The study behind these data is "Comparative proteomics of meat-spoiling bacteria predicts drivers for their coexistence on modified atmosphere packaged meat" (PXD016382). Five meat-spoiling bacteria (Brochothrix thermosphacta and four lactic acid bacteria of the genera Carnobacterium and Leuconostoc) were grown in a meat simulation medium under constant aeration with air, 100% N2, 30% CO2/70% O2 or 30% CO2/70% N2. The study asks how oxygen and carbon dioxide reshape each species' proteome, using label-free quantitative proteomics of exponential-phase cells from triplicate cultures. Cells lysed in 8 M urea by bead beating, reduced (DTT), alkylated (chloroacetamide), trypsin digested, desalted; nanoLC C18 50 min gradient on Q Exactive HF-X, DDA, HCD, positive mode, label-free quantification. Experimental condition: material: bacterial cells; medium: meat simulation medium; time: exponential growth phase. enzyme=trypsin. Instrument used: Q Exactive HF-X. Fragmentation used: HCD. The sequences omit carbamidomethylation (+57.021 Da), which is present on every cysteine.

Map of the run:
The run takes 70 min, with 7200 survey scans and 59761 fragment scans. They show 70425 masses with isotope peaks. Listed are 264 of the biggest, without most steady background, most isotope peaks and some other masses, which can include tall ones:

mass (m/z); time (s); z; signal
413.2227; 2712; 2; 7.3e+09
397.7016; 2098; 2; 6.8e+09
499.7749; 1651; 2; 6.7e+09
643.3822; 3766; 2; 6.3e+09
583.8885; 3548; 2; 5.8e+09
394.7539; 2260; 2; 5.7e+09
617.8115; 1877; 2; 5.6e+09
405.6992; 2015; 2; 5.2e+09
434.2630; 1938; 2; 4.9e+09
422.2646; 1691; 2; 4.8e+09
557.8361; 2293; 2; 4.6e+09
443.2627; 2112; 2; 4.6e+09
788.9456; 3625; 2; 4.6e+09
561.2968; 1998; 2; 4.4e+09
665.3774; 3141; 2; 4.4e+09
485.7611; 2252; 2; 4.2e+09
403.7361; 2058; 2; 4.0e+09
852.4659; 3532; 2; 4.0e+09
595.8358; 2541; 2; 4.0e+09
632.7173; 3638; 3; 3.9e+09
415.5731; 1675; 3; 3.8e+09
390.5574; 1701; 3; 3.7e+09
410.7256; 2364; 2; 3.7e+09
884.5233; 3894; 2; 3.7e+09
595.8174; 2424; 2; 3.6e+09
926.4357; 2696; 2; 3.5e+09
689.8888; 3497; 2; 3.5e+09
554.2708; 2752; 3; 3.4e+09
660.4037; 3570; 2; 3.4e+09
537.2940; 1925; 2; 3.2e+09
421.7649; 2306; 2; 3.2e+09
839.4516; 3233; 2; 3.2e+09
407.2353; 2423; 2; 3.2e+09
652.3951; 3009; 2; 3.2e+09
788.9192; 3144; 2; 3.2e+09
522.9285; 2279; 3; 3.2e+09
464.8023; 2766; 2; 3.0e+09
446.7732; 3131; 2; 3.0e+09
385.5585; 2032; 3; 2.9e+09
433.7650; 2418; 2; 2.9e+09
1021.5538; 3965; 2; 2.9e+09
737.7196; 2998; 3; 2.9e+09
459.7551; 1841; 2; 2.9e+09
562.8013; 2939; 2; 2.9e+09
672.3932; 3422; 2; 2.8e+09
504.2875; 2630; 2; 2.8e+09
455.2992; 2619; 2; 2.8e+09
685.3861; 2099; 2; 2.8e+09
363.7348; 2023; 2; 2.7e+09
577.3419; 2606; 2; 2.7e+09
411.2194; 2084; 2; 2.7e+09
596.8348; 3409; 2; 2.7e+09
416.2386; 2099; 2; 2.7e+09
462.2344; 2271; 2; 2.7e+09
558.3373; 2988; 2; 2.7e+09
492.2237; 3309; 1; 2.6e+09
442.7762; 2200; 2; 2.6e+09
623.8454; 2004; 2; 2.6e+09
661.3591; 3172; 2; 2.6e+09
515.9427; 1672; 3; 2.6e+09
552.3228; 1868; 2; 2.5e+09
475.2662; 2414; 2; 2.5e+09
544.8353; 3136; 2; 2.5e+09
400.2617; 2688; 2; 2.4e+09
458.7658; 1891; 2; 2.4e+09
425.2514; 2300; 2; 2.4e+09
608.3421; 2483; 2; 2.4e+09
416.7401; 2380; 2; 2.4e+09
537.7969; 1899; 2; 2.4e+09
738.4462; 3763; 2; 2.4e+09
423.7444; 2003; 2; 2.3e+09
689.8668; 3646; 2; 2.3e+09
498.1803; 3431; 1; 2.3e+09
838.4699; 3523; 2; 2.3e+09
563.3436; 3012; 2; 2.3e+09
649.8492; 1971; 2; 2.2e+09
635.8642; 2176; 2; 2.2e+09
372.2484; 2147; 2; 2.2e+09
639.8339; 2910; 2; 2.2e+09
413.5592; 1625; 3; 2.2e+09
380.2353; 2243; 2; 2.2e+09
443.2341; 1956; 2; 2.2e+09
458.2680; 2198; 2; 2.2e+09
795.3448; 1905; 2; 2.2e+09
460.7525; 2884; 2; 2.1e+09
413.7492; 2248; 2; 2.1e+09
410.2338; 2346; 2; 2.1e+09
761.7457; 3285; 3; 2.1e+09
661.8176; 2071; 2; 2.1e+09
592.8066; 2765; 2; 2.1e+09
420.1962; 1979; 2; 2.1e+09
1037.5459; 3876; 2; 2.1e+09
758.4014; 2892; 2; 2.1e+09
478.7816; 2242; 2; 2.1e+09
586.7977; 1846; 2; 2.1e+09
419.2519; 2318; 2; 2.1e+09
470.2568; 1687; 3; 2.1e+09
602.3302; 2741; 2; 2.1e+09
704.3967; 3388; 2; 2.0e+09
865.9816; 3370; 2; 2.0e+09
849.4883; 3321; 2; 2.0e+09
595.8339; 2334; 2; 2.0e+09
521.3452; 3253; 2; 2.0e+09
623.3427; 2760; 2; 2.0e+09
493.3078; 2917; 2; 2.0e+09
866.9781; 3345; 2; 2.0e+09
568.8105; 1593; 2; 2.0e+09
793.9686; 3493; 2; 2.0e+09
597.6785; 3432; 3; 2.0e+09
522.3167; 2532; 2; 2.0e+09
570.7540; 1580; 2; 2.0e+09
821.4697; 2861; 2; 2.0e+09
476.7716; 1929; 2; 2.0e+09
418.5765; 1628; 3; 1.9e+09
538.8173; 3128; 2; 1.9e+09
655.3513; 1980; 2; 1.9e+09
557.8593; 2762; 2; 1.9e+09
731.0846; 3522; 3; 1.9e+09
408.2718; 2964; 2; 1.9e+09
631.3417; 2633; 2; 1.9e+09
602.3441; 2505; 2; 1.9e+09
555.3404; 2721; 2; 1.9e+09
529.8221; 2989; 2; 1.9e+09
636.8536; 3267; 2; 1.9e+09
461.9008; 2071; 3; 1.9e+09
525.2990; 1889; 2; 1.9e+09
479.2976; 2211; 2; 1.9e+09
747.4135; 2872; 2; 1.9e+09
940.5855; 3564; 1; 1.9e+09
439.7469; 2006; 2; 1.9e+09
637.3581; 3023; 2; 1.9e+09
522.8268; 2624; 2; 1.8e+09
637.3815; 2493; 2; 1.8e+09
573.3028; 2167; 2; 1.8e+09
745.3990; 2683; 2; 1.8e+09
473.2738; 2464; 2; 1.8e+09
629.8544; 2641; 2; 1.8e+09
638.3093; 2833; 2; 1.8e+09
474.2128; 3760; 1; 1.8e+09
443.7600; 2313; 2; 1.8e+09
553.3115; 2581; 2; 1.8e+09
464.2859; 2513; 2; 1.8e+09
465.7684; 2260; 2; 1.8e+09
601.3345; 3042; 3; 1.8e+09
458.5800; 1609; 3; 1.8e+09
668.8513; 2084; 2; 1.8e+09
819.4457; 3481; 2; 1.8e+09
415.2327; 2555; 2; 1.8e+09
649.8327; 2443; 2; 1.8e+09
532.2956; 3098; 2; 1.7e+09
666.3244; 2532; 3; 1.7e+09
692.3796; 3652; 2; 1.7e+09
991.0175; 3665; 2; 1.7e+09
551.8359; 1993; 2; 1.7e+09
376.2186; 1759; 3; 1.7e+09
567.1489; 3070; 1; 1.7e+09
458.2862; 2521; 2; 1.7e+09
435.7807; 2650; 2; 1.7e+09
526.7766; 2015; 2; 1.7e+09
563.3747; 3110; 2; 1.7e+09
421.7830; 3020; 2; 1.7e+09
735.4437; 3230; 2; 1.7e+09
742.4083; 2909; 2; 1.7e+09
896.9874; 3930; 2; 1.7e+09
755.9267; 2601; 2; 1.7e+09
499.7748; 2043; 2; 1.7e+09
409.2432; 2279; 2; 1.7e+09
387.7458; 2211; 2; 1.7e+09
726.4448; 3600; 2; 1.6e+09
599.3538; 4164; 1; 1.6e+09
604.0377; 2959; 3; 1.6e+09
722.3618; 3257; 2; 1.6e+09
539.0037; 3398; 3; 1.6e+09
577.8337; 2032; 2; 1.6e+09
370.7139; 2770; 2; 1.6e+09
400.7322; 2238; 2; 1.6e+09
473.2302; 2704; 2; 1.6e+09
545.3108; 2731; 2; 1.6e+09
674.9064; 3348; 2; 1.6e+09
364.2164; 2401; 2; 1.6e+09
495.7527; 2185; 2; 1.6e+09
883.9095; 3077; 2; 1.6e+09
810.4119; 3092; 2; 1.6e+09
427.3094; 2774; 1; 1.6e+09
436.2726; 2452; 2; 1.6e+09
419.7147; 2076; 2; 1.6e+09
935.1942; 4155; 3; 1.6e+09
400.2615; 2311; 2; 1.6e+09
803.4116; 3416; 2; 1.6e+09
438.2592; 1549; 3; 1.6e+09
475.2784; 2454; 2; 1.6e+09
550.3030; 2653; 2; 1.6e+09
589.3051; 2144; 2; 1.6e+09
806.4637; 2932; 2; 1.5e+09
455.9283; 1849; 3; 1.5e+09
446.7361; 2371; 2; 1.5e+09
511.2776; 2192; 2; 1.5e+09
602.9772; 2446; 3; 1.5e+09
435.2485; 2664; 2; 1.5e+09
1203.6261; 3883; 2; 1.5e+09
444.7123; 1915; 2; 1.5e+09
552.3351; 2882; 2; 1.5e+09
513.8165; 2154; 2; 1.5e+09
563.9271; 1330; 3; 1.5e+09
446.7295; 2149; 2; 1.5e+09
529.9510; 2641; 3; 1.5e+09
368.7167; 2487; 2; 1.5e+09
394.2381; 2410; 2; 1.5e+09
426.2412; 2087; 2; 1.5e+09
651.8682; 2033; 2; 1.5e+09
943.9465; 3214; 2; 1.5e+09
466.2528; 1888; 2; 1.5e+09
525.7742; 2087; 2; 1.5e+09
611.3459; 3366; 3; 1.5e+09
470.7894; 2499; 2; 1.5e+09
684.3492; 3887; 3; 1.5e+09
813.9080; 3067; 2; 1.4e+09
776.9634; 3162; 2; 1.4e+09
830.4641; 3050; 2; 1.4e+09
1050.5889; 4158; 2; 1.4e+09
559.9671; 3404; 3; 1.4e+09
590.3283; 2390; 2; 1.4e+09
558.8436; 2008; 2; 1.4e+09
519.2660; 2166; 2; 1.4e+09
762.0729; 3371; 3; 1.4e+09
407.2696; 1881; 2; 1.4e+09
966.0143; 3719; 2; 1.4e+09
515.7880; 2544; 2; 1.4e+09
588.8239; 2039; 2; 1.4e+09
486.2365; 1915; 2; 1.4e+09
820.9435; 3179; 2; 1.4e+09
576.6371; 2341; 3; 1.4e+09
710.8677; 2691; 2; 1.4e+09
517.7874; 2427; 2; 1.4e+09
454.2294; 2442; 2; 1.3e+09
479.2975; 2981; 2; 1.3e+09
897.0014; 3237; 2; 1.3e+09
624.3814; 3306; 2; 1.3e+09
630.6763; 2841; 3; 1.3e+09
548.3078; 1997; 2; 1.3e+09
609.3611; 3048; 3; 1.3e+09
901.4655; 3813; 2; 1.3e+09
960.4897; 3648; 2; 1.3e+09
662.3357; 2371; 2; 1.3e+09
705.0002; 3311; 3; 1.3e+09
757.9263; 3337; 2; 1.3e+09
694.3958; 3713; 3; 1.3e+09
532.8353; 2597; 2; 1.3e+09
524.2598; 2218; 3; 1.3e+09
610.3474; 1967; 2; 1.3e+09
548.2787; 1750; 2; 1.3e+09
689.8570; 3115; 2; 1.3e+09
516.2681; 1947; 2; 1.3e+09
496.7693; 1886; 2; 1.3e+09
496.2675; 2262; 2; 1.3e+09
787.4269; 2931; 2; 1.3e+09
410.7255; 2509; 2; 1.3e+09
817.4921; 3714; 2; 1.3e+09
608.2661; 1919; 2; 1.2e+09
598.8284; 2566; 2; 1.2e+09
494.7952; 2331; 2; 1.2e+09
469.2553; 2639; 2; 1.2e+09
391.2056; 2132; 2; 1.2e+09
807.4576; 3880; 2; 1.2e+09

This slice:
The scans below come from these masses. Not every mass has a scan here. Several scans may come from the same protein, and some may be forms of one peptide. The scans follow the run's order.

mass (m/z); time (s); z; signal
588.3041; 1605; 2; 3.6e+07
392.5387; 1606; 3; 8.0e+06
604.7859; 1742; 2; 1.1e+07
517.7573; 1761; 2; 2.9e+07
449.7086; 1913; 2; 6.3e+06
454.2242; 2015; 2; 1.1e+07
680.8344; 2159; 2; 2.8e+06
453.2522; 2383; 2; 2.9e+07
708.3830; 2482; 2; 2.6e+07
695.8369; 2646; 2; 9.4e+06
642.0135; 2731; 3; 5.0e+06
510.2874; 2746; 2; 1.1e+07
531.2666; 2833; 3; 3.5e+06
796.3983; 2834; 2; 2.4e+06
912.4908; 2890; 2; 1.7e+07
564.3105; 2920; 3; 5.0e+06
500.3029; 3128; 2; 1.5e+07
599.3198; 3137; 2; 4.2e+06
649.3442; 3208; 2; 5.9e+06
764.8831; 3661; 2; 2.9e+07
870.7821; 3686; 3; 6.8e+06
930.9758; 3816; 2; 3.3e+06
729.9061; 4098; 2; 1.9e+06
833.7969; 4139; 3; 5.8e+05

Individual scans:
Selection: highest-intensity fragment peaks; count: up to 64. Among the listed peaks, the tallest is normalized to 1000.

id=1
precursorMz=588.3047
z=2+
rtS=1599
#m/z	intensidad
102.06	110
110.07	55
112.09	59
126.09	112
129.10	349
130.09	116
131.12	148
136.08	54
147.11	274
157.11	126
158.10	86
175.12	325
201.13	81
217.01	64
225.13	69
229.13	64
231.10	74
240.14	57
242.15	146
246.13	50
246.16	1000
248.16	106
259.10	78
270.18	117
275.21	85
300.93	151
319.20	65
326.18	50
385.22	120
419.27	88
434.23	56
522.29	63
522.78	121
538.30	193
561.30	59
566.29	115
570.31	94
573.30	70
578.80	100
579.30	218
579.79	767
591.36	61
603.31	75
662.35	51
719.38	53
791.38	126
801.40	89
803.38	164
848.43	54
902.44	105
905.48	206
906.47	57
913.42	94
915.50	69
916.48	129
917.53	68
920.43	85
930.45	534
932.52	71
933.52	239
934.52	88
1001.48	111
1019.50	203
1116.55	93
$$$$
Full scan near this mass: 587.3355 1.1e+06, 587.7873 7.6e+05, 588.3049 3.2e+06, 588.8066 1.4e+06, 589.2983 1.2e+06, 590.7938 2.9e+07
First choice: RVEMSPTEAR
Assignment confidence: 0.99
Other possibilities: n/a
Matched peaks: 246.16 (y2), 579.79 (p-NH3++), 930.45 (b8), 175.12 (y1), 579.30 (p-H2O++), 1019.50 (y9), 157.11 (y1-H2O), 791.38 (y7), 385.22 (b3), 1001.48 (b9), 102.06 (E immonium), 913.42 (b8-NH3), 801.40 (b7), 158.10 (y1-NH3), 920.43 (y8), 603.31 (b5), 231.10 (int(TE)), 573.30 (y5), 229.13 (y2-NH3), 112.09 (R-NH3 immonium)

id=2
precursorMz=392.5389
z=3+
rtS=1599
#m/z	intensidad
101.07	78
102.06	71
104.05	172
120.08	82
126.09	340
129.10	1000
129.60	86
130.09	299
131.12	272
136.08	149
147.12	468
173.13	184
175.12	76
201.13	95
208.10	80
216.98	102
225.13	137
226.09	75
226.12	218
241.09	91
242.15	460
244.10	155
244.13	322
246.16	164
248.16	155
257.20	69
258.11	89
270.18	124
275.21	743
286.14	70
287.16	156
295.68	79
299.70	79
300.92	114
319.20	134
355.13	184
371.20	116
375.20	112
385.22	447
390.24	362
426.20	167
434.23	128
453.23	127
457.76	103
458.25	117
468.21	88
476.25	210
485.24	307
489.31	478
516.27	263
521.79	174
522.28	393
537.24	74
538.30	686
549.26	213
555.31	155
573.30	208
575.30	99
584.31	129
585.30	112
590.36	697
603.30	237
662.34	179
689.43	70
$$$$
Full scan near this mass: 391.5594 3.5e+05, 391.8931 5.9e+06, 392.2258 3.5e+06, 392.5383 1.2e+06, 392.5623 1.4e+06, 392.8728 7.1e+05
The same neutral mass as scan 1, at another charge and at about the same time. Shared peaks include that scan's b3, b5, y1, y2 and y5.
First choice: RVEMSPTEAR
Assignment confidence: 0.99
Other possibilities: n/a
Matched peaks: 385.22 (b3), 516.27 (b4), 603.30 (b5), 476.25 (y4), 573.30 (y5), 104.05 (M immonium), 246.16 (y2), 287.16 (y5++), 375.20 (y3), 120.08 (b2-NH3++), 175.12 (y1), 102.06 (E immonium)
Probably mixed in: LQENVTVDKK, 3+, precursor 391.89. Ions: 147.12 (y1), 242.15 (b2), 275.21 (y2), 371.20 (b3), 390.24 (y3), 485.24 (b4), 489.31 (y4), 584.31 (b5), 590.36 (y5), 689.43 (y6)

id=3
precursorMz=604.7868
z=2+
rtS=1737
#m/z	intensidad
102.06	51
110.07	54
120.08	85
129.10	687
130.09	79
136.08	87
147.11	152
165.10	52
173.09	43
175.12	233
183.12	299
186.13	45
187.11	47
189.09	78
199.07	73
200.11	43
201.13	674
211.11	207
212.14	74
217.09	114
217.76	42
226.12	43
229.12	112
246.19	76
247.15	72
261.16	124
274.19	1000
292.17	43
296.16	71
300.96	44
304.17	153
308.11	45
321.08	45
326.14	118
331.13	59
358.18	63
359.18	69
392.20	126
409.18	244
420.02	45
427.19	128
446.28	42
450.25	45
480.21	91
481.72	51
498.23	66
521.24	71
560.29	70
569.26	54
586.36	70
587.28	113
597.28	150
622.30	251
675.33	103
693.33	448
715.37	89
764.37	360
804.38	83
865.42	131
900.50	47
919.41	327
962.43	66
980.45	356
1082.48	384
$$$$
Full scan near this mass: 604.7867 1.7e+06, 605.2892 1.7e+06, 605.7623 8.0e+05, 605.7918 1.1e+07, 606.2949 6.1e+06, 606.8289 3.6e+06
First choice: EVDTAATEMNK
Assignment confidence: 0.99
Other possibilities: n/a
Matched peaks: 129.10 (y1-H2O), 201.13 (a2), 693.33 (y6), 764.37 (y7), 980.45 (y9), 622.30 (y5), 211.11 (b2-H2O), 147.11 (y1), 865.42 (y8), 427.19 (b4-H2O), 392.20 (y3), 261.16 (y2), 326.14 (b3-H2O), 587.28 (b6), 229.12 (b2), 130.09 (y1-NH3), 521.24 (y4), 498.23 (b5-H2O), 962.43 (y9-H2O), 102.06 (a1), 481.72 (y9-H2O++)

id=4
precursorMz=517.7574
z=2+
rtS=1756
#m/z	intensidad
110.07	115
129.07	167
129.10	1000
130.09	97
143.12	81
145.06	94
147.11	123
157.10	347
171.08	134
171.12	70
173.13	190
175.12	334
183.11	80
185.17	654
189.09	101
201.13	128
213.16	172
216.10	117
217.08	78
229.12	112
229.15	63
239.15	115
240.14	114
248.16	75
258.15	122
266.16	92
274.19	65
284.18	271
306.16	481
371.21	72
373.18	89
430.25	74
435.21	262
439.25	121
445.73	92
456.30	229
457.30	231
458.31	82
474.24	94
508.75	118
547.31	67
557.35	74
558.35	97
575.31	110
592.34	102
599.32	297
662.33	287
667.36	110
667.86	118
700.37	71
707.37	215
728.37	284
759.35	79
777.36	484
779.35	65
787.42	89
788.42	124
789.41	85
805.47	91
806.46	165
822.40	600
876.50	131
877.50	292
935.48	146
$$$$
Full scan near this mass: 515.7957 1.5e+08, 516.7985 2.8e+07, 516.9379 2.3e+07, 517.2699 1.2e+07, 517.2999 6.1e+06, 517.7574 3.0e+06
First choice: SGLDSSGFHK
Assignment confidence: 0.99
Other possibilities: n/a
Matched peaks: 129.10 (y1-H2O), 777.36 (y7), 662.33 (y6), 284.18 (y2), 147.11 (y1), 258.15 (b3), 508.75 (p-H2O++), 110.07 (H immonium), 240.14 (b3-H2O), 575.31 (y5), 130.09 (y1-NH3), 474.24 (y9++), 145.06 (b2), 445.73 (y8++), 266.16 (y2-H2O), 373.18 (b4), 759.35 (y7-H2O)

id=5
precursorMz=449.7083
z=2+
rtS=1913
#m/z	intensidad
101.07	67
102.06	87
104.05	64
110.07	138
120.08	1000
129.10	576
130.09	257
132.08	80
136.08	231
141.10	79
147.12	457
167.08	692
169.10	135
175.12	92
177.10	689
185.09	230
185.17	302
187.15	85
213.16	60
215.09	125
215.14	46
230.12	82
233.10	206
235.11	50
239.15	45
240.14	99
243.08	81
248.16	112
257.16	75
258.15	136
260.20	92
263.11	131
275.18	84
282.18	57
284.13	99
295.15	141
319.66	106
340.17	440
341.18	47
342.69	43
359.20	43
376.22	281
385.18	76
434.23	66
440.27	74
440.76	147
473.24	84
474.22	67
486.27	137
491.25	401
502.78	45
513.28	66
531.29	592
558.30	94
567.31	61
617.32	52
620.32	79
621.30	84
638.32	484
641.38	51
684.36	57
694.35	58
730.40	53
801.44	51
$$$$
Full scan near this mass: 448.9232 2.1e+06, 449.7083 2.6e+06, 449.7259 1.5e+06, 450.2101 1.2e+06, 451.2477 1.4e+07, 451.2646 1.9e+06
First choice: EMFDTQK
Assignment confidence: 0.99
Other possibilities: n/a
Matched peaks: 120.08 (F immonium), 129.10 (y1-H2O), 638.32 (y5), 147.12 (y1), 491.25 (y4), 376.22 (y3), 130.09 (y1-NH3), 233.10 (a2), 258.15 (y2-NH3), 319.66 (y5++), 102.06 (a1), 275.18 (y2), 473.24 (y4-H2O), 621.30 (y5-NH3), 243.08 (b2-H2O), 620.32 (y5-H2O), 257.16 (y2-H2O), 474.22 (y4-NH3), 101.07 (Q immonium), 104.05 (M immonium), 359.20 (y3-NH3)

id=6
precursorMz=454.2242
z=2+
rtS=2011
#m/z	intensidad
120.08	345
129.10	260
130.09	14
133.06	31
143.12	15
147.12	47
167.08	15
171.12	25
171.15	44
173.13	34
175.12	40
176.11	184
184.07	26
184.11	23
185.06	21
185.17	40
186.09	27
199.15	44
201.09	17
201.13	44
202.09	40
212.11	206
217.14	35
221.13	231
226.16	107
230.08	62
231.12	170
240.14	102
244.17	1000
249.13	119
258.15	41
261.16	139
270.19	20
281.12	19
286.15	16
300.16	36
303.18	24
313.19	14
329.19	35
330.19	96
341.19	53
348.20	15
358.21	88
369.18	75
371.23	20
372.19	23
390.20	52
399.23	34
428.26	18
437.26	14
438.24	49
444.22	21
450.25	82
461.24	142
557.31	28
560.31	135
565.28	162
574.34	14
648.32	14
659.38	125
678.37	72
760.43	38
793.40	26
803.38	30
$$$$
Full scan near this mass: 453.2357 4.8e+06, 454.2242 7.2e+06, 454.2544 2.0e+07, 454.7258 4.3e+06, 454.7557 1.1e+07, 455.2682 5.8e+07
First choice: NDIDFQR
Assignment confidence: 0.99
Other possibilities: n/a
Matched peaks: 120.08 (F immonium), 565.28 (y4), 450.25 (y3), 678.37 (y5), 230.08 (b2), 175.12 (y1), 202.09 (a2), 793.40 (y6), 303.18 (y2), 286.15 (y2-NH3)
Probably mixed in: FTVVAEKN, 2+, precursor 454.25. Ions: 133.06 (y1), 249.13 (b2), 261.16 (y2), 348.20 (b3), 390.20 (y3), 461.24 (y4), 560.31 (y5), 659.38 (y6), 760.43 (y7)

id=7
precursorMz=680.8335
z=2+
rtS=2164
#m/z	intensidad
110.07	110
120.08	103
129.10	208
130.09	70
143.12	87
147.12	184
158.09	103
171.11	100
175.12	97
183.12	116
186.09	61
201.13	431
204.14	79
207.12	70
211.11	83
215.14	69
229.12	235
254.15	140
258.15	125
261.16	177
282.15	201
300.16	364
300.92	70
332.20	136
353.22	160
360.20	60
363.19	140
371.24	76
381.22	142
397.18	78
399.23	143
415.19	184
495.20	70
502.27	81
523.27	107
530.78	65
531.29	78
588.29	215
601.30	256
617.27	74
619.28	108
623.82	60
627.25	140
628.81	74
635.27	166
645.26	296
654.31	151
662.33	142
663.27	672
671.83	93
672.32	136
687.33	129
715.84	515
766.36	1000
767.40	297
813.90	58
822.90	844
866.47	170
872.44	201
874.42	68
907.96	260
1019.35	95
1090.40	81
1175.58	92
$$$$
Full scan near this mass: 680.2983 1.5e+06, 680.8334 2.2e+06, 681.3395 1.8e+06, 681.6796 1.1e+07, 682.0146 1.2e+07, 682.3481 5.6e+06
First choice: NAN(+0.98)GHVLMYANR
Assignment confidence: 0.99
Other possibilities: n/a
Matched peaks: 767.40 (y6), 588.29 (y10++), 866.47 (y7), 654.31 (y5), 672.32 (p-NH3++), 110.07 (H immonium), 523.27 (y4), 158.09 (a2), 175.12 (y1), 671.83 (p-H2O++), 1175.58 (y10), 502.27 (y8++), 495.20 (b5), 530.78 (y9++), 186.09 (b2), 360.20 (y3), 623.82 (y11++)

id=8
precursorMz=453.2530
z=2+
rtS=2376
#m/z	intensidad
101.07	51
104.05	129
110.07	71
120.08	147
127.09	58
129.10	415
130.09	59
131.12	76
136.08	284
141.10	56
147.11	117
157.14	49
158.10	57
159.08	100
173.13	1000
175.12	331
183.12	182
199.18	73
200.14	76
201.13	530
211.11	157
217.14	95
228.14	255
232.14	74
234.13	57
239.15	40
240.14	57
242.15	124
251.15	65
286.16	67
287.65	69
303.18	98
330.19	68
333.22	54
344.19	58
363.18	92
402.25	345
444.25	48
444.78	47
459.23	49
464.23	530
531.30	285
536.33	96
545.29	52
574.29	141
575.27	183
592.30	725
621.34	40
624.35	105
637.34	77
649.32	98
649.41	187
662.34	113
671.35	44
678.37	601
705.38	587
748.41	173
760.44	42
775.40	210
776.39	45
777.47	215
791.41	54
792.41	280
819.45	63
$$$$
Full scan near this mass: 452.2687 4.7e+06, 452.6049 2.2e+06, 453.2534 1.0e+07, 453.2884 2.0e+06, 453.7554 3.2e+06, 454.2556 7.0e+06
First choice: SLIQTMGR
Assignment confidence: 0.95
Other possibilities: n/a
Matched peaks: 173.13 (a2), 592.30 (y5), 705.38 (y6), 201.13 (b2), 464.23 (y4), 175.12 (y1), 575.27 (y5-NH3), 183.12 (b2-H2O), 574.29 (y5-H2O), 104.05 (M immonium), 242.15 (int(IQ)), 363.18 (y3), 232.14 (y2), 287.65 (y5-H2O++), 344.19 (y6-H2O++), 158.10 (y1-NH3), 101.07 (Q immonium), 444.25 (p-H2O++)

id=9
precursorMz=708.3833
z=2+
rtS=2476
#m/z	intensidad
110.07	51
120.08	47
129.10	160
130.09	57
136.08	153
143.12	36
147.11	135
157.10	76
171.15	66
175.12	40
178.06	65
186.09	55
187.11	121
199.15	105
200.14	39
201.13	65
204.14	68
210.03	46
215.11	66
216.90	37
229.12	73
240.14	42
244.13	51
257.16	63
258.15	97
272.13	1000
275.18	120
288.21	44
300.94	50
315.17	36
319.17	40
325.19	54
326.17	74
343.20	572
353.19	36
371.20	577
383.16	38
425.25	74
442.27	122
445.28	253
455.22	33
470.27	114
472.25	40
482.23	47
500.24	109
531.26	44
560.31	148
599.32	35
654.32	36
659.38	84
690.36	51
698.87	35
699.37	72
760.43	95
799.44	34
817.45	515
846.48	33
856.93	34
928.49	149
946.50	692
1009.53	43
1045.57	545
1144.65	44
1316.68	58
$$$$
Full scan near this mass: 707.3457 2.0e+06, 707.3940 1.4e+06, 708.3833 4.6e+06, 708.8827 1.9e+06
First choice: VGDVVEGTVDGIQK
Assignment confidence: 0.99
Other possibilities: n/a
Matched peaks: 272.13 (b3), 946.50 (y9), 371.20 (b4), 343.20 (a4), 1045.57 (y10), 817.45 (y8), 445.28 (y4), 129.10 (a2), 928.49 (y9-H2O), 560.31 (y5), 147.11 (y1), 442.27 (a5), 187.11 (int(DV-CO)), 275.18 (y2), 470.27 (b5), 199.15 (int(VV)), 258.15 (y2-NH3), 760.43 (y7), 659.38 (y6), 157.10 (b2), 229.12 (int(VE)), 171.15 (int(VV-CO)), 215.11 (int(DV)), 201.13 (int(TV)), 257.16 (y2-H2O), 1316.68 (y13), 130.09 (y1-NH3), 244.13 (a3), 1144.65 (y11), 353.19 (b4-H2O), 599.32 (b6), 799.44 (y8-H2O)

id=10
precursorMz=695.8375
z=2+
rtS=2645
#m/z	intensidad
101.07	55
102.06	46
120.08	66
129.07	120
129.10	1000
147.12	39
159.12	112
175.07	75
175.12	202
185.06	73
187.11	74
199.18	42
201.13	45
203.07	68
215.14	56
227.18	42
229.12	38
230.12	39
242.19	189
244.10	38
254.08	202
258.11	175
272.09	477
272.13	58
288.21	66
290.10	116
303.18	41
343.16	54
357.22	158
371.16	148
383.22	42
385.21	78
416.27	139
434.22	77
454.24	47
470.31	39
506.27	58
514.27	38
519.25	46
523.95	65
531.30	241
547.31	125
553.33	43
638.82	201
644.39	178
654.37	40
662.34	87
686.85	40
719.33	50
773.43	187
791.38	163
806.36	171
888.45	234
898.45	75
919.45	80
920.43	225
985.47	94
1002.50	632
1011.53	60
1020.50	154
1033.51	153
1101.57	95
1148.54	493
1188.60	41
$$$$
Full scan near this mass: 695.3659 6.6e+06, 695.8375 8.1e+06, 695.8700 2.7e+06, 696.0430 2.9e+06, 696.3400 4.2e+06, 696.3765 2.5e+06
First choice: DSSVNDEIDQLR
Assignment confidence: 0.99
Other possibilities: n/a
Matched peaks: 1002.50 (y8), 272.09 (b3-H2O), 531.30 (y4), 888.45 (y7), 175.12 (y1), 773.43 (y6), 644.39 (y5), 371.16 (b4-H2O), 416.27 (y3), 290.10 (b3), 1101.57 (y9), 985.47 (y8-NH3), 175.07 (a2), 185.06 (b2-H2O), 203.07 (b2), 288.21 (y2), 101.07 (Q immonium), 102.06 (E immonium), 1188.60 (y10), 514.27 (y4-NH3)
Probably mixed in: LKDLEEDIMQR, 2+, precursor 695.37. Ions: 242.19 (b2), 303.18 (y2), 357.22 (b3), 434.22 (y3), 470.31 (b4), 547.31 (y4), 662.34 (y5), 791.38 (y6), 920.43 (y7), 1033.51 (y8), 1148.54 (y9)

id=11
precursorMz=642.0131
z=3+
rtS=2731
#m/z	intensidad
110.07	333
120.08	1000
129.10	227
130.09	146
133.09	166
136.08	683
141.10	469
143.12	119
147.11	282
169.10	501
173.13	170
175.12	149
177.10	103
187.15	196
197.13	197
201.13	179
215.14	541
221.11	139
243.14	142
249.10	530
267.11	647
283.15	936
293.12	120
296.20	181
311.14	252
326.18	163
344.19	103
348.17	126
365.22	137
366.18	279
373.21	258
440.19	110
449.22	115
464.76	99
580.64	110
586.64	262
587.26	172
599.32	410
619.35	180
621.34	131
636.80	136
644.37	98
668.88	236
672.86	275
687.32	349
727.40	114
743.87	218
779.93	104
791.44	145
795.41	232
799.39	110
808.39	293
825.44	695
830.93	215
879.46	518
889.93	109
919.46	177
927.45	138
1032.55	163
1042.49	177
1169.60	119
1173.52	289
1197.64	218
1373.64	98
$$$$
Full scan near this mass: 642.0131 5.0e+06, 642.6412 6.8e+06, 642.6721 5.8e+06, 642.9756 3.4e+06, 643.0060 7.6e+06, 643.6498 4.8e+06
First choice: EHVTIFPATHFVTAPEK
Assignment confidence: 0.99
Other possibilities: n/a
Matched peaks: 120.08 (F immonium), 267.11 (b2), 249.10 (b2-H2O), 599.32 (y11++), 110.07 (H immonium), 147.11 (y1), 366.18 (b3), 672.86 (y12++), 373.21 (y3), 129.10 (y1-H2O), 1197.64 (y11), 130.09 (y1-NH3), 791.44 (y7), 348.17 (b3-H2O), 449.22 (b4-H2O), 727.40 (b6), 779.93 (y14++), 464.76 (y8++), 644.37 (y6)
Probably mixed in: FYEITVMDGDKESTYK, 3+, precursor 642.64. Ions: 311.14 (b2), 440.19 (b3), 927.45 (y8), 1042.49 (y9), 1173.52 (y10), 1373.64 (y12)

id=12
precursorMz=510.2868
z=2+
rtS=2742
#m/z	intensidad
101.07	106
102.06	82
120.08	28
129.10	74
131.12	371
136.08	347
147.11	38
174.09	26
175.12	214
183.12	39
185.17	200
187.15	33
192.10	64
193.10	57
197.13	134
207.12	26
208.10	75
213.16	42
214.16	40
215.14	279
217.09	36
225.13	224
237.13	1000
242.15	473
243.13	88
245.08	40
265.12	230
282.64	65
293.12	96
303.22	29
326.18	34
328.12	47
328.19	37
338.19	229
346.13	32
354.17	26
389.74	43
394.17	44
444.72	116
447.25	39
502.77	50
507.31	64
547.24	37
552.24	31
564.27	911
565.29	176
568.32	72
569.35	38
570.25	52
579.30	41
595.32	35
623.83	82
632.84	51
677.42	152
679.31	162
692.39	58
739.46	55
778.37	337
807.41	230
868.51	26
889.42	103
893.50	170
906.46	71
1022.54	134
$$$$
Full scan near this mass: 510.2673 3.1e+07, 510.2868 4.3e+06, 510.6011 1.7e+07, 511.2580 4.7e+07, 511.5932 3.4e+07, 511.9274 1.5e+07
First choice: LVDIQFER
Assignment confidence: 0.90
Other possibilities: n/a
Matched peaks: 807.41 (y6), 175.12 (y1), 185.17 (a2), 101.07 (Q immonium), 102.06 (E immonium), 692.39 (y5), 213.16 (b2), 579.30 (y4), 328.19 (b3), 120.08 (F immonium)
Probably mixed in: TYELEDTIGGFKR, 3+, precursor 510.27. Ions: 265.12 (b2), 303.22 (y2), 394.17 (b3), 507.31 (y4), 677.42 (y6), 893.50 (y8), 1022.54 (y9)

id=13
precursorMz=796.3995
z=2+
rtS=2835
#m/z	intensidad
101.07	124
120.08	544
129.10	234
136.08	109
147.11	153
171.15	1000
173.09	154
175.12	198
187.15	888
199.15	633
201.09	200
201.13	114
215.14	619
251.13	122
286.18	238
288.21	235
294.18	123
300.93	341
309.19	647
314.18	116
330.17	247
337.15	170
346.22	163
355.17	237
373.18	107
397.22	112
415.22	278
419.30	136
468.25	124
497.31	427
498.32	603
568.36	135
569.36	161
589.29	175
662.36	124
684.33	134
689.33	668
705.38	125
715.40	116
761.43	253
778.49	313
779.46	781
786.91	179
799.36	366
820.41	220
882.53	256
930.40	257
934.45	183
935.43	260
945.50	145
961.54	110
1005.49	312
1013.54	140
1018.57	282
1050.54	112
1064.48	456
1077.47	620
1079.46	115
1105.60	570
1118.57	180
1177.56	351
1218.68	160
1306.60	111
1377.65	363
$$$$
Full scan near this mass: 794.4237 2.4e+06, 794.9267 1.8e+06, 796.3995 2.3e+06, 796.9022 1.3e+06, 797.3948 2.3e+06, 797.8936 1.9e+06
First choice: TIAELEDDMKEAAR
Assignment confidence: 0.99
Other possibilities: n/a
Matched peaks: 187.15 (a2), 689.33 (y12++), 215.14 (b2), 1064.48 (y9), 1377.65 (y12), 1177.56 (y10), 415.22 (b4), 935.43 (y8), 286.18 (b3), 820.41 (y7), 175.12 (y1), 589.29 (y10++), 705.38 (y6), 314.18 (int(IAE)), 397.22 (b4-H2O), 1306.60 (y11)

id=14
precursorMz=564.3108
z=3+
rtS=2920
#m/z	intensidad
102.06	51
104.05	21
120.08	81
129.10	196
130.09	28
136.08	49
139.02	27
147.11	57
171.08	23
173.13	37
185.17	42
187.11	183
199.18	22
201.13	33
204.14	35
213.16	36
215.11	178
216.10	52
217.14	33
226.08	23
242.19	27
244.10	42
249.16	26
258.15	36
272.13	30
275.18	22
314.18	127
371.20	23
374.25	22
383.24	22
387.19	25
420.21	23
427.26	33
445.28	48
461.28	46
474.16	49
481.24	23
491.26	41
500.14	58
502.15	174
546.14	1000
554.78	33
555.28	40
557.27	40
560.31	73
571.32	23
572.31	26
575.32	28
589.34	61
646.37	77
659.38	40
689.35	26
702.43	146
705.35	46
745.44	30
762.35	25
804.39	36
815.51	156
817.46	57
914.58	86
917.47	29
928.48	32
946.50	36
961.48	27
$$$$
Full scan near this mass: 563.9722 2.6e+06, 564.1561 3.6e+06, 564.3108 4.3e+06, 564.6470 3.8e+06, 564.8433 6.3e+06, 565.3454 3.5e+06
Relative to scan 9, this peptide measures about 275.16 Da heavier. Shared peaks include scan 9's y1, y2, y4, y5, y6, y8 and y9. Shifted by that mass: that scan's b4 to 646.37 (b6 here), b5 to 745.44 (b7 here).
First choice: FKVGDVVEGTVDGIQK
Assignment confidence: 0.90
Other possibilities: n/a
Matched peaks: 129.10 (y1-H2O), 120.08 (F immonium), 646.37 (b6), 560.31 (y5), 817.46 (y8), 147.11 (y1), 102.06 (E immonium), 445.28 (y4), 659.38 (y6), 946.50 (y9), 258.15 (y2-NH3), 928.48 (y9-H2O), 745.44 (b7), 130.09 (y1-NH3), 275.18 (y2)
Probably mixed in: DVVLLQSGIGK, 2+, precursor 564.84. Ions: 204.14 (y2), 215.11 (b2), 314.18 (b3), 374.25 (y4), 427.26 (b4), 461.28 (y5), 589.34 (y6), 702.43 (y7), 815.51 (y8), 914.58 (y9)

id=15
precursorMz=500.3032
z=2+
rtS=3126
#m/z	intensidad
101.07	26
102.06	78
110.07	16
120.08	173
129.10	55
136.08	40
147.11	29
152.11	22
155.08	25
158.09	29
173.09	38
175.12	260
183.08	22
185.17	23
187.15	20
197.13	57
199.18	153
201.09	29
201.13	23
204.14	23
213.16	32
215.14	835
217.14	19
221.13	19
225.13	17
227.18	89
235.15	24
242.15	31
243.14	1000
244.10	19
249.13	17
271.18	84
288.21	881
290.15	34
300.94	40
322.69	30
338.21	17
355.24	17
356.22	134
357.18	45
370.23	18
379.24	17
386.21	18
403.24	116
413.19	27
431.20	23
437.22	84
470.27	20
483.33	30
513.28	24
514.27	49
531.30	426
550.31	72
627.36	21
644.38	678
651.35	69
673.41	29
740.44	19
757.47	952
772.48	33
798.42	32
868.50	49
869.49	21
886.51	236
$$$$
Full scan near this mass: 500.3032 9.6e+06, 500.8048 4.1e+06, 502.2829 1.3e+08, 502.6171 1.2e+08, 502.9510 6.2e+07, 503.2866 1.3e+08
First choice: LEILQDLR
Assignment confidence: 0.99
Other possibilities: n/a
Matched peaks: 243.14 (b2), 757.47 (y6), 288.21 (y2), 215.14 (a2), 644.38 (y5), 531.30 (y4), 175.12 (y1), 886.51 (y7), 199.18 (int(IL-CO)), 356.22 (b3), 403.24 (y3), 227.18 (int(IL)), 271.18 (y2-NH3), 102.06 (E immonium), 514.27 (y4-NH3), 868.50 (y7-H2O), 357.18 (int(LQD)), 242.15 (int(LQ)), 322.69 (y5++), 158.09 (y1-NH3), 101.07 (Q immonium), 513.28 (y4-H2O), 627.36 (y5-NH3), 869.49 (y7-NH3), 470.27 (int(ILQD)), 244.10 (int(QD)), 740.44 (y6-NH3), 370.23 (y6-H2O++), 386.21 (y3-NH3), 355.24 (int(ILQ)), 225.13 (b2-H2O), 379.24 (y6++), 338.21 (b3-H2O)

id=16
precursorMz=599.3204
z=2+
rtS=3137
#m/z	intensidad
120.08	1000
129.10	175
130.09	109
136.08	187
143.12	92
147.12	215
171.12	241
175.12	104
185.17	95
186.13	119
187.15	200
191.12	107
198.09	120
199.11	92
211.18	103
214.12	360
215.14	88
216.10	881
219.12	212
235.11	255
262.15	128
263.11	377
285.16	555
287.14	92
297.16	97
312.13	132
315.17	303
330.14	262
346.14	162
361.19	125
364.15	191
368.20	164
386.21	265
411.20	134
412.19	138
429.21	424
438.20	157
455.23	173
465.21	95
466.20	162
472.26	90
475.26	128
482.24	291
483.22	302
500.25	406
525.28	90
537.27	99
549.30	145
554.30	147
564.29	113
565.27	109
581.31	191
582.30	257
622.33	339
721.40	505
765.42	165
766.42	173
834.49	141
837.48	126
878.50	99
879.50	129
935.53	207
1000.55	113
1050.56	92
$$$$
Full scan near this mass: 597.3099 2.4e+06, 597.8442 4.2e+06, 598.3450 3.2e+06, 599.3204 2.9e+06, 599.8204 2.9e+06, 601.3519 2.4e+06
First choice: FDTIVFNVDK
Assignment confidence: 0.99
Other possibilities: n/a
Matched peaks: 120.08 (F immonium), 721.40 (y6), 263.11 (b2), 622.33 (y5), 235.11 (a2), 147.12 (y1), 935.53 (y8), 364.15 (b3), 129.10 (y1-H2O), 346.14 (b3-H2O), 834.49 (y7), 475.26 (y4), 361.19 (int(VFN)), 130.09 (y1-NH3), 1050.56 (y9)

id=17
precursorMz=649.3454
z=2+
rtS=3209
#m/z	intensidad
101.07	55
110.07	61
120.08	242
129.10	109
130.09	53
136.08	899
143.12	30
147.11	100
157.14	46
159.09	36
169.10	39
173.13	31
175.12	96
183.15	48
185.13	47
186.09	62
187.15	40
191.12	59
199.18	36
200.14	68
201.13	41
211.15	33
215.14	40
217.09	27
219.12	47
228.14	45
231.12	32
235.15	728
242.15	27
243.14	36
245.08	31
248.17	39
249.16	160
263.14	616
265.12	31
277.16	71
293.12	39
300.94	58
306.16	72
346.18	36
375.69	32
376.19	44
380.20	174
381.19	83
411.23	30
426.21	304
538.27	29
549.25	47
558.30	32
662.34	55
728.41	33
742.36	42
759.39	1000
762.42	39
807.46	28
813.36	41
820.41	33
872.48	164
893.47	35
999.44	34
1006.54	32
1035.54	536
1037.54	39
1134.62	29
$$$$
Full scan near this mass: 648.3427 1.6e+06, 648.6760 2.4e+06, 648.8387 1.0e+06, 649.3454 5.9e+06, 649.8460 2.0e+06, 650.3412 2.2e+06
First choice: YVYLPLNEMR
Assignment confidence: 0.99
Other possibilities: n/a
Matched peaks: 759.39 (y6), 136.08 (Y immonium), 235.15 (a2), 263.14 (b2), 1035.54 (y8), 426.21 (b3), 380.20 (y6++), 872.48 (y7), 249.16 (int(YL-CO)), 175.12 (y1), 306.16 (y2), 277.16 (int(YL)), 200.14 (int(LN-CO)), 662.34 (y5), 183.15 (int(LP-CO)), 549.25 (y4), 228.14 (int(LN)), 742.36 (y6-NH3), 211.15 (int(LP)), 1134.62 (y9)

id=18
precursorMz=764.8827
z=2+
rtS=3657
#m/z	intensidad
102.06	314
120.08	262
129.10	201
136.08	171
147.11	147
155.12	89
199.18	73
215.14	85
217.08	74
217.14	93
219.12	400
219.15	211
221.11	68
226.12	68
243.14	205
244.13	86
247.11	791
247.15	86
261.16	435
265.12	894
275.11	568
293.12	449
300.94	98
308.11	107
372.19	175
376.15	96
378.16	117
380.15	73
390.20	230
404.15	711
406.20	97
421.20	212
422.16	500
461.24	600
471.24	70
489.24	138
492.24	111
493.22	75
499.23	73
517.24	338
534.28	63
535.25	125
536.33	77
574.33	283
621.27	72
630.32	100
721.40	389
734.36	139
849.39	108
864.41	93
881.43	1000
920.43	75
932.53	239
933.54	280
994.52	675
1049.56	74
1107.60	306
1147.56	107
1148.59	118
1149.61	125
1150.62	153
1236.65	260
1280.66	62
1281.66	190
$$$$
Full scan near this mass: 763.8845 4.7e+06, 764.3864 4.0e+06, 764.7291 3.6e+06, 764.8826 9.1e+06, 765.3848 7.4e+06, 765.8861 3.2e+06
First choice: EYELLCFLAENK
Assignment confidence: 0.99
Other possibilities: n/a
Matched peaks: 881.43 (y7), 265.12 (a2), 404.15 (b3-H2O), 994.52 (y8), 461.24 (y4), 275.11 (b2-H2O), 422.16 (b3), 293.12 (b2), 261.16 (y2), 721.40 (y6), 517.24 (b4-H2O), 102.06 (a1), 1107.60 (y9), 574.33 (y5), 120.08 (F immonium), 1236.65 (y10), 390.20 (y3), 421.20 (int(LCF)), 243.14 (int(EL)), 129.10 (y1-H2O), 372.19 (y3-H2O), 136.08 (Y immonium), 147.11 (y1), 535.25 (b4), 492.24 (int(CFLA)), 308.11 (int(CF)), 630.32 (b5-H2O), 406.20 (int(YEL)), 864.41 (y7-NH3), 244.13 (y2-NH3), 215.14 (int(EL-CO)), 534.28 (int(LLCF))

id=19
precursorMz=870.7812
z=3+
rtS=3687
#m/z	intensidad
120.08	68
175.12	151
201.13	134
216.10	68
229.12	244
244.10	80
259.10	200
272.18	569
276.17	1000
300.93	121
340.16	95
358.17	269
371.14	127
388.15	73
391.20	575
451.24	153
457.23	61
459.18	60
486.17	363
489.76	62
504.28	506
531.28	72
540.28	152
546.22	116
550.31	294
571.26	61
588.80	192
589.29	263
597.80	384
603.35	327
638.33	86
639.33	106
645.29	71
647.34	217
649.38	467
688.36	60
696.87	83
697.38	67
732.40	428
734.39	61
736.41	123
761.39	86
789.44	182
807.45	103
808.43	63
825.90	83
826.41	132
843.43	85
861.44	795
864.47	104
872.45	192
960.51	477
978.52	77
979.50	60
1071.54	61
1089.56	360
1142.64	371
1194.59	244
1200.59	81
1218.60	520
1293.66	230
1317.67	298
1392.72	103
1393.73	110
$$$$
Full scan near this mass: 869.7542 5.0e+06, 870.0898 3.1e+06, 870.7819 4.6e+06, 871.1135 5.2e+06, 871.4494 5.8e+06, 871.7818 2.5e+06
First choice: AIHEVVSAGNTDVVEEVEEVIDTR
Assignment confidence: 0.99
Other possibilities: n/a
Matched peaks: 276.17 (y2), 861.44 (y7), 391.20 (y3), 1218.60 (y10), 504.28 (y4), 960.51 (y8), 649.38 (b6), 732.40 (y6), 597.80 (b12++), 1089.56 (y9), 603.35 (y5), 1317.67 (y11), 550.31 (b5), 358.17 (int(VEE)), 589.29 (b12-NH3++), 1194.59 (b12), 229.12 (int(EV)), 1293.66 (b13), 647.34 (b13++), 259.10 (int(EE)), 588.80 (b12-H2O++), 789.44 (b8-H2O), 451.24 (b4), 540.28 (b11++), 175.12 (y1), 201.13 (int(EV-CO)), 736.41 (b7), 1393.73 (b14 isotope), 864.47 (b9), 807.45 (b8), 1392.72 (b14), 340.16 (int(VEE-H2O)), 761.39 (b15++), 638.33 (b13-H2O++), 843.43 (y7-H2O), 696.87 (b14++), 1200.59 (y10-H2O), 978.52 (b10), 388.15 (int(GNTD)), 531.28 (b11-H2O++), 216.10 (int(NT)), 489.76 (b10++), 457.23 (int(VVEE)), 688.36 (b14-NH3++)

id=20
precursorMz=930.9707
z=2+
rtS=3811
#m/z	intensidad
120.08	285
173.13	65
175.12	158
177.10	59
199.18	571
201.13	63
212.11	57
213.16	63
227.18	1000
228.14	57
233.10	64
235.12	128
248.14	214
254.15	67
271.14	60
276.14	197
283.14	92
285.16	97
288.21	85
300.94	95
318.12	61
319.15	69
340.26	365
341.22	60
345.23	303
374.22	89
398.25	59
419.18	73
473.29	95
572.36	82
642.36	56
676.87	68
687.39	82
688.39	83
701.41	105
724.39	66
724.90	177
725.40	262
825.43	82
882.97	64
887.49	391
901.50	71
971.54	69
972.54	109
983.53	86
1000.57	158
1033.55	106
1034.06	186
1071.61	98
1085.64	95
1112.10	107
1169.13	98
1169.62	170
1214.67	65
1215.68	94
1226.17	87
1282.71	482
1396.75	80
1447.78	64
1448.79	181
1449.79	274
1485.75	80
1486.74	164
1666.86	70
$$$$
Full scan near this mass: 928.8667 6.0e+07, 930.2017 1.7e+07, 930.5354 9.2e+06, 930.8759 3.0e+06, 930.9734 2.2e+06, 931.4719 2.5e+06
First choice: EMGFNPNAIWEVVQAR
Assignment confidence: 0.99
Other possibilities: n/a
Matched peaks: 1282.71 (y11), 887.49 (y7), 120.08 (F immonium), 1000.57 (y8), 175.12 (y1), 701.41 (y6), 1071.61 (y9), 473.29 (y4), 283.14 (int(PNA)), 374.22 (y3), 983.53 (y8-NH3), 572.36 (y5), 1396.75 (y12), 319.15 (int(GFN)), 233.10 (a2), 318.12 (b3), 398.25 (int(VVQA))
Probably mixed in: ILLLNGVTSIVTDPHEIANVAGVDGIR, 3+, precursor 929.53. Ions: 227.18 (b2), 288.21 (y2), 340.26 (b3), 345.23 (y3), 687.39 (y7), 971.54 (y10), 1447.78 (y14)

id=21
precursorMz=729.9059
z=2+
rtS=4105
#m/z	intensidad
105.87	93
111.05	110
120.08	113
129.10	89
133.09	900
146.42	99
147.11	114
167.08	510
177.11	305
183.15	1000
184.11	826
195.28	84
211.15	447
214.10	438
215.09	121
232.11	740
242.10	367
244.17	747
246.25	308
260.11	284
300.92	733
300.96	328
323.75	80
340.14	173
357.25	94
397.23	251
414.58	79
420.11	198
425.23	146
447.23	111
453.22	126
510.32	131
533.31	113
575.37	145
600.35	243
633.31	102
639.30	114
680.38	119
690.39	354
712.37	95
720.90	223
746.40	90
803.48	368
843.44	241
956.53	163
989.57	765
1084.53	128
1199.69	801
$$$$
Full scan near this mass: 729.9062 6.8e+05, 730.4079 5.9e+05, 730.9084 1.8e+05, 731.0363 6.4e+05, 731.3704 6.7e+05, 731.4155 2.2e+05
First choice: QMPIWIDAFLPK
Assignment confidence: 0.99
Other possibilities: n/a
Matched peaks: 1199.69 (y10), 989.57 (y8), 244.17 (y2), 232.11 (a2), 803.48 (y7), 242.10 (b2-H2O), 690.39 (y6), 260.11 (b2), 397.23 (int(PIW)), 600.35 (y10++), 720.90 (p-H2O++), 340.14 (b3-NH3), 575.37 (y5), 1084.53 (b9-H2O), 453.22 (b4-NH3), 639.30 (b5-NH3), 147.11 (y1), 120.08 (F immonium), 447.23 (int(IDAF)), 357.25 (y3), 129.10 (y1-H2O)

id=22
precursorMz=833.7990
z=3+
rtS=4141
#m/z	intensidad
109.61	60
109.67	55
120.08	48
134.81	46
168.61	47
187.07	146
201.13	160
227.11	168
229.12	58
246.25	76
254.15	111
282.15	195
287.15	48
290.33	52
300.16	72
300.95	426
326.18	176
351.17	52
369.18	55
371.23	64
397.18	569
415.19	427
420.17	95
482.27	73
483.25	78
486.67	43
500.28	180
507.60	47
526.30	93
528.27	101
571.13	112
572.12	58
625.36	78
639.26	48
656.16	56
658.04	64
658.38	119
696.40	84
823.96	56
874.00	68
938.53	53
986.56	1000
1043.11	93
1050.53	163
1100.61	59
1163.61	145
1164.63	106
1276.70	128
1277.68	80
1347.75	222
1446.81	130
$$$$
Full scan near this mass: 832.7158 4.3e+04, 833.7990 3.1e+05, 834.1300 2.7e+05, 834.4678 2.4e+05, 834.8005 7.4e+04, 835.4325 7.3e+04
First choice: EGIDIPEVSLVAILDADKEGFLR
Assignment confidence: 0.90
Other possibilities: n/a
Matched peaks: 986.56 (y18++), 397.18 (b4-H2O), 415.19 (b4), 1347.75 (y12), 282.15 (b3-H2O), 500.28 (a5), 326.18 (int(DIP)), 227.11 (int(PE)), 1050.53 (y9), 201.13 (int(SL)), 187.07 (b2), 1163.61 (y10), 1446.81 (y13), 1276.70 (y11), 528.27 (b5), 526.30 (int(PEVSL)), 1043.11 (y19++), 625.36 (int(PEVSLV)), 300.16 (b3), 371.23 (int(SLVA)), 1100.61 (y20++), 229.12 (int(ID)), 823.96 (y15++), 120.08 (F immonium)

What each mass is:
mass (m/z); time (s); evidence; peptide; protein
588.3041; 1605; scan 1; RVEMSPTEAR; phoP
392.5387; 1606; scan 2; RVEMSPTEAR; phoP
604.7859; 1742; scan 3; EVDTAATEMNK; Secreted cell wall DL-endopeptidase (A0A1D2KLN8)
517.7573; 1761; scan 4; SGLDSSGFHK; Secreted cell wall DL-endopeptidase (A0A1D2KLN8)
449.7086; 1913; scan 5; EMFDTQK; Secreted cell wall DL-endopeptidase (A0A1D2KLN8)
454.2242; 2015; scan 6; NDIDFQR; uvrB
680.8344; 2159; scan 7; NAN(+0.98)GHVLMYANR; uvrB
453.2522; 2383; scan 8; SLIQTMGR; uvrB
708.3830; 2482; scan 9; VGDVVEGTVDGIQK; Putative RNA degradation protein putative phosphorylase or nucleotidyl transferase (A0A1D2KG50)
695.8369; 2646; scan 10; DSSVNDEIDQLR; uvrB
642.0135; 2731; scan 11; EHVTIFPATHFVTAPEK; uvrB
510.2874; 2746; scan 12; LVDIQFER; uvrB
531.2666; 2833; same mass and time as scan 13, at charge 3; TIAELEDDMKEAAR; uvrB
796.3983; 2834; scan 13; TIAELEDDMKEAAR; uvrB
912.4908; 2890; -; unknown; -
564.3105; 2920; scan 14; FKVGDVVEGTVDGIQK; Putative RNA degradation protein putative phosphorylase or nucleotidyl transferase (A0A1D2KG50)
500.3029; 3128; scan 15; LEILQDLR; uvrB
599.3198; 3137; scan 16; FDTIVFNVDK; lepB
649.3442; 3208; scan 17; YVYLPLNEMR; lepB
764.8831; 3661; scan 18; EYELLCFLAENK; phoP
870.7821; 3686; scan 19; AIHEVVSAGNTDVVEEVEEVIDTR; uvrB
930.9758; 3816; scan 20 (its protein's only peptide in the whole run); EMGFNPNAIWEVVQAR; ATP-dependent DNA helicase RecQ (A0A1D2LUS6) (rests on one peptide)
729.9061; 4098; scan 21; QMPIWIDAFLPK; Putative RNA degradation protein putative phosphorylase or nucleotidyl transferase (A0A1D2KG50)
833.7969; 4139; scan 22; EGIDIPEVSLVAILDADKEGFLR; uvrB

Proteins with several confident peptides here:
- Scans 1, 2 and 18: 2 peptides of DNA-binding response regulator (phoP, A0A1D2KWI1). These scans cover residues 119-128 and 164-175 of its 235 residues.
- Scans 3, 4 and 5: 3 peptides of Secreted cell wall DL-endopeptidase (CNY62_05650, A0A1D2KLN8). These scans cover residues 140-146, 151-161 and 319-328 of its 433 residues.
- Scans 6, 7, 8, 10, 11, 12, 13, 15, 19 and 22: 10 peptides of UvrABC system protein B (uvrB, A0A1D2LJC5). These scans cover residues 113-124, 177-191, 240-256, 486-493, 508-530, 534-541, 545-556 and 592-629 of its 653 residues.
- Scans 9, 14 and 21: 3 peptides of Putative RNA degradation protein putative phosphorylase or nucleotidyl transferase (BTBSAS_220002, A0A1D2KG50). These scans cover residues 4-19 and 97-108 of its 113 residues.
- Scans 16 and 17: 2 peptides of Signal peptidase I (lepB, A0A1D2L5Z0). These scans cover residues 65-74 and 164-173 of its 176 residues.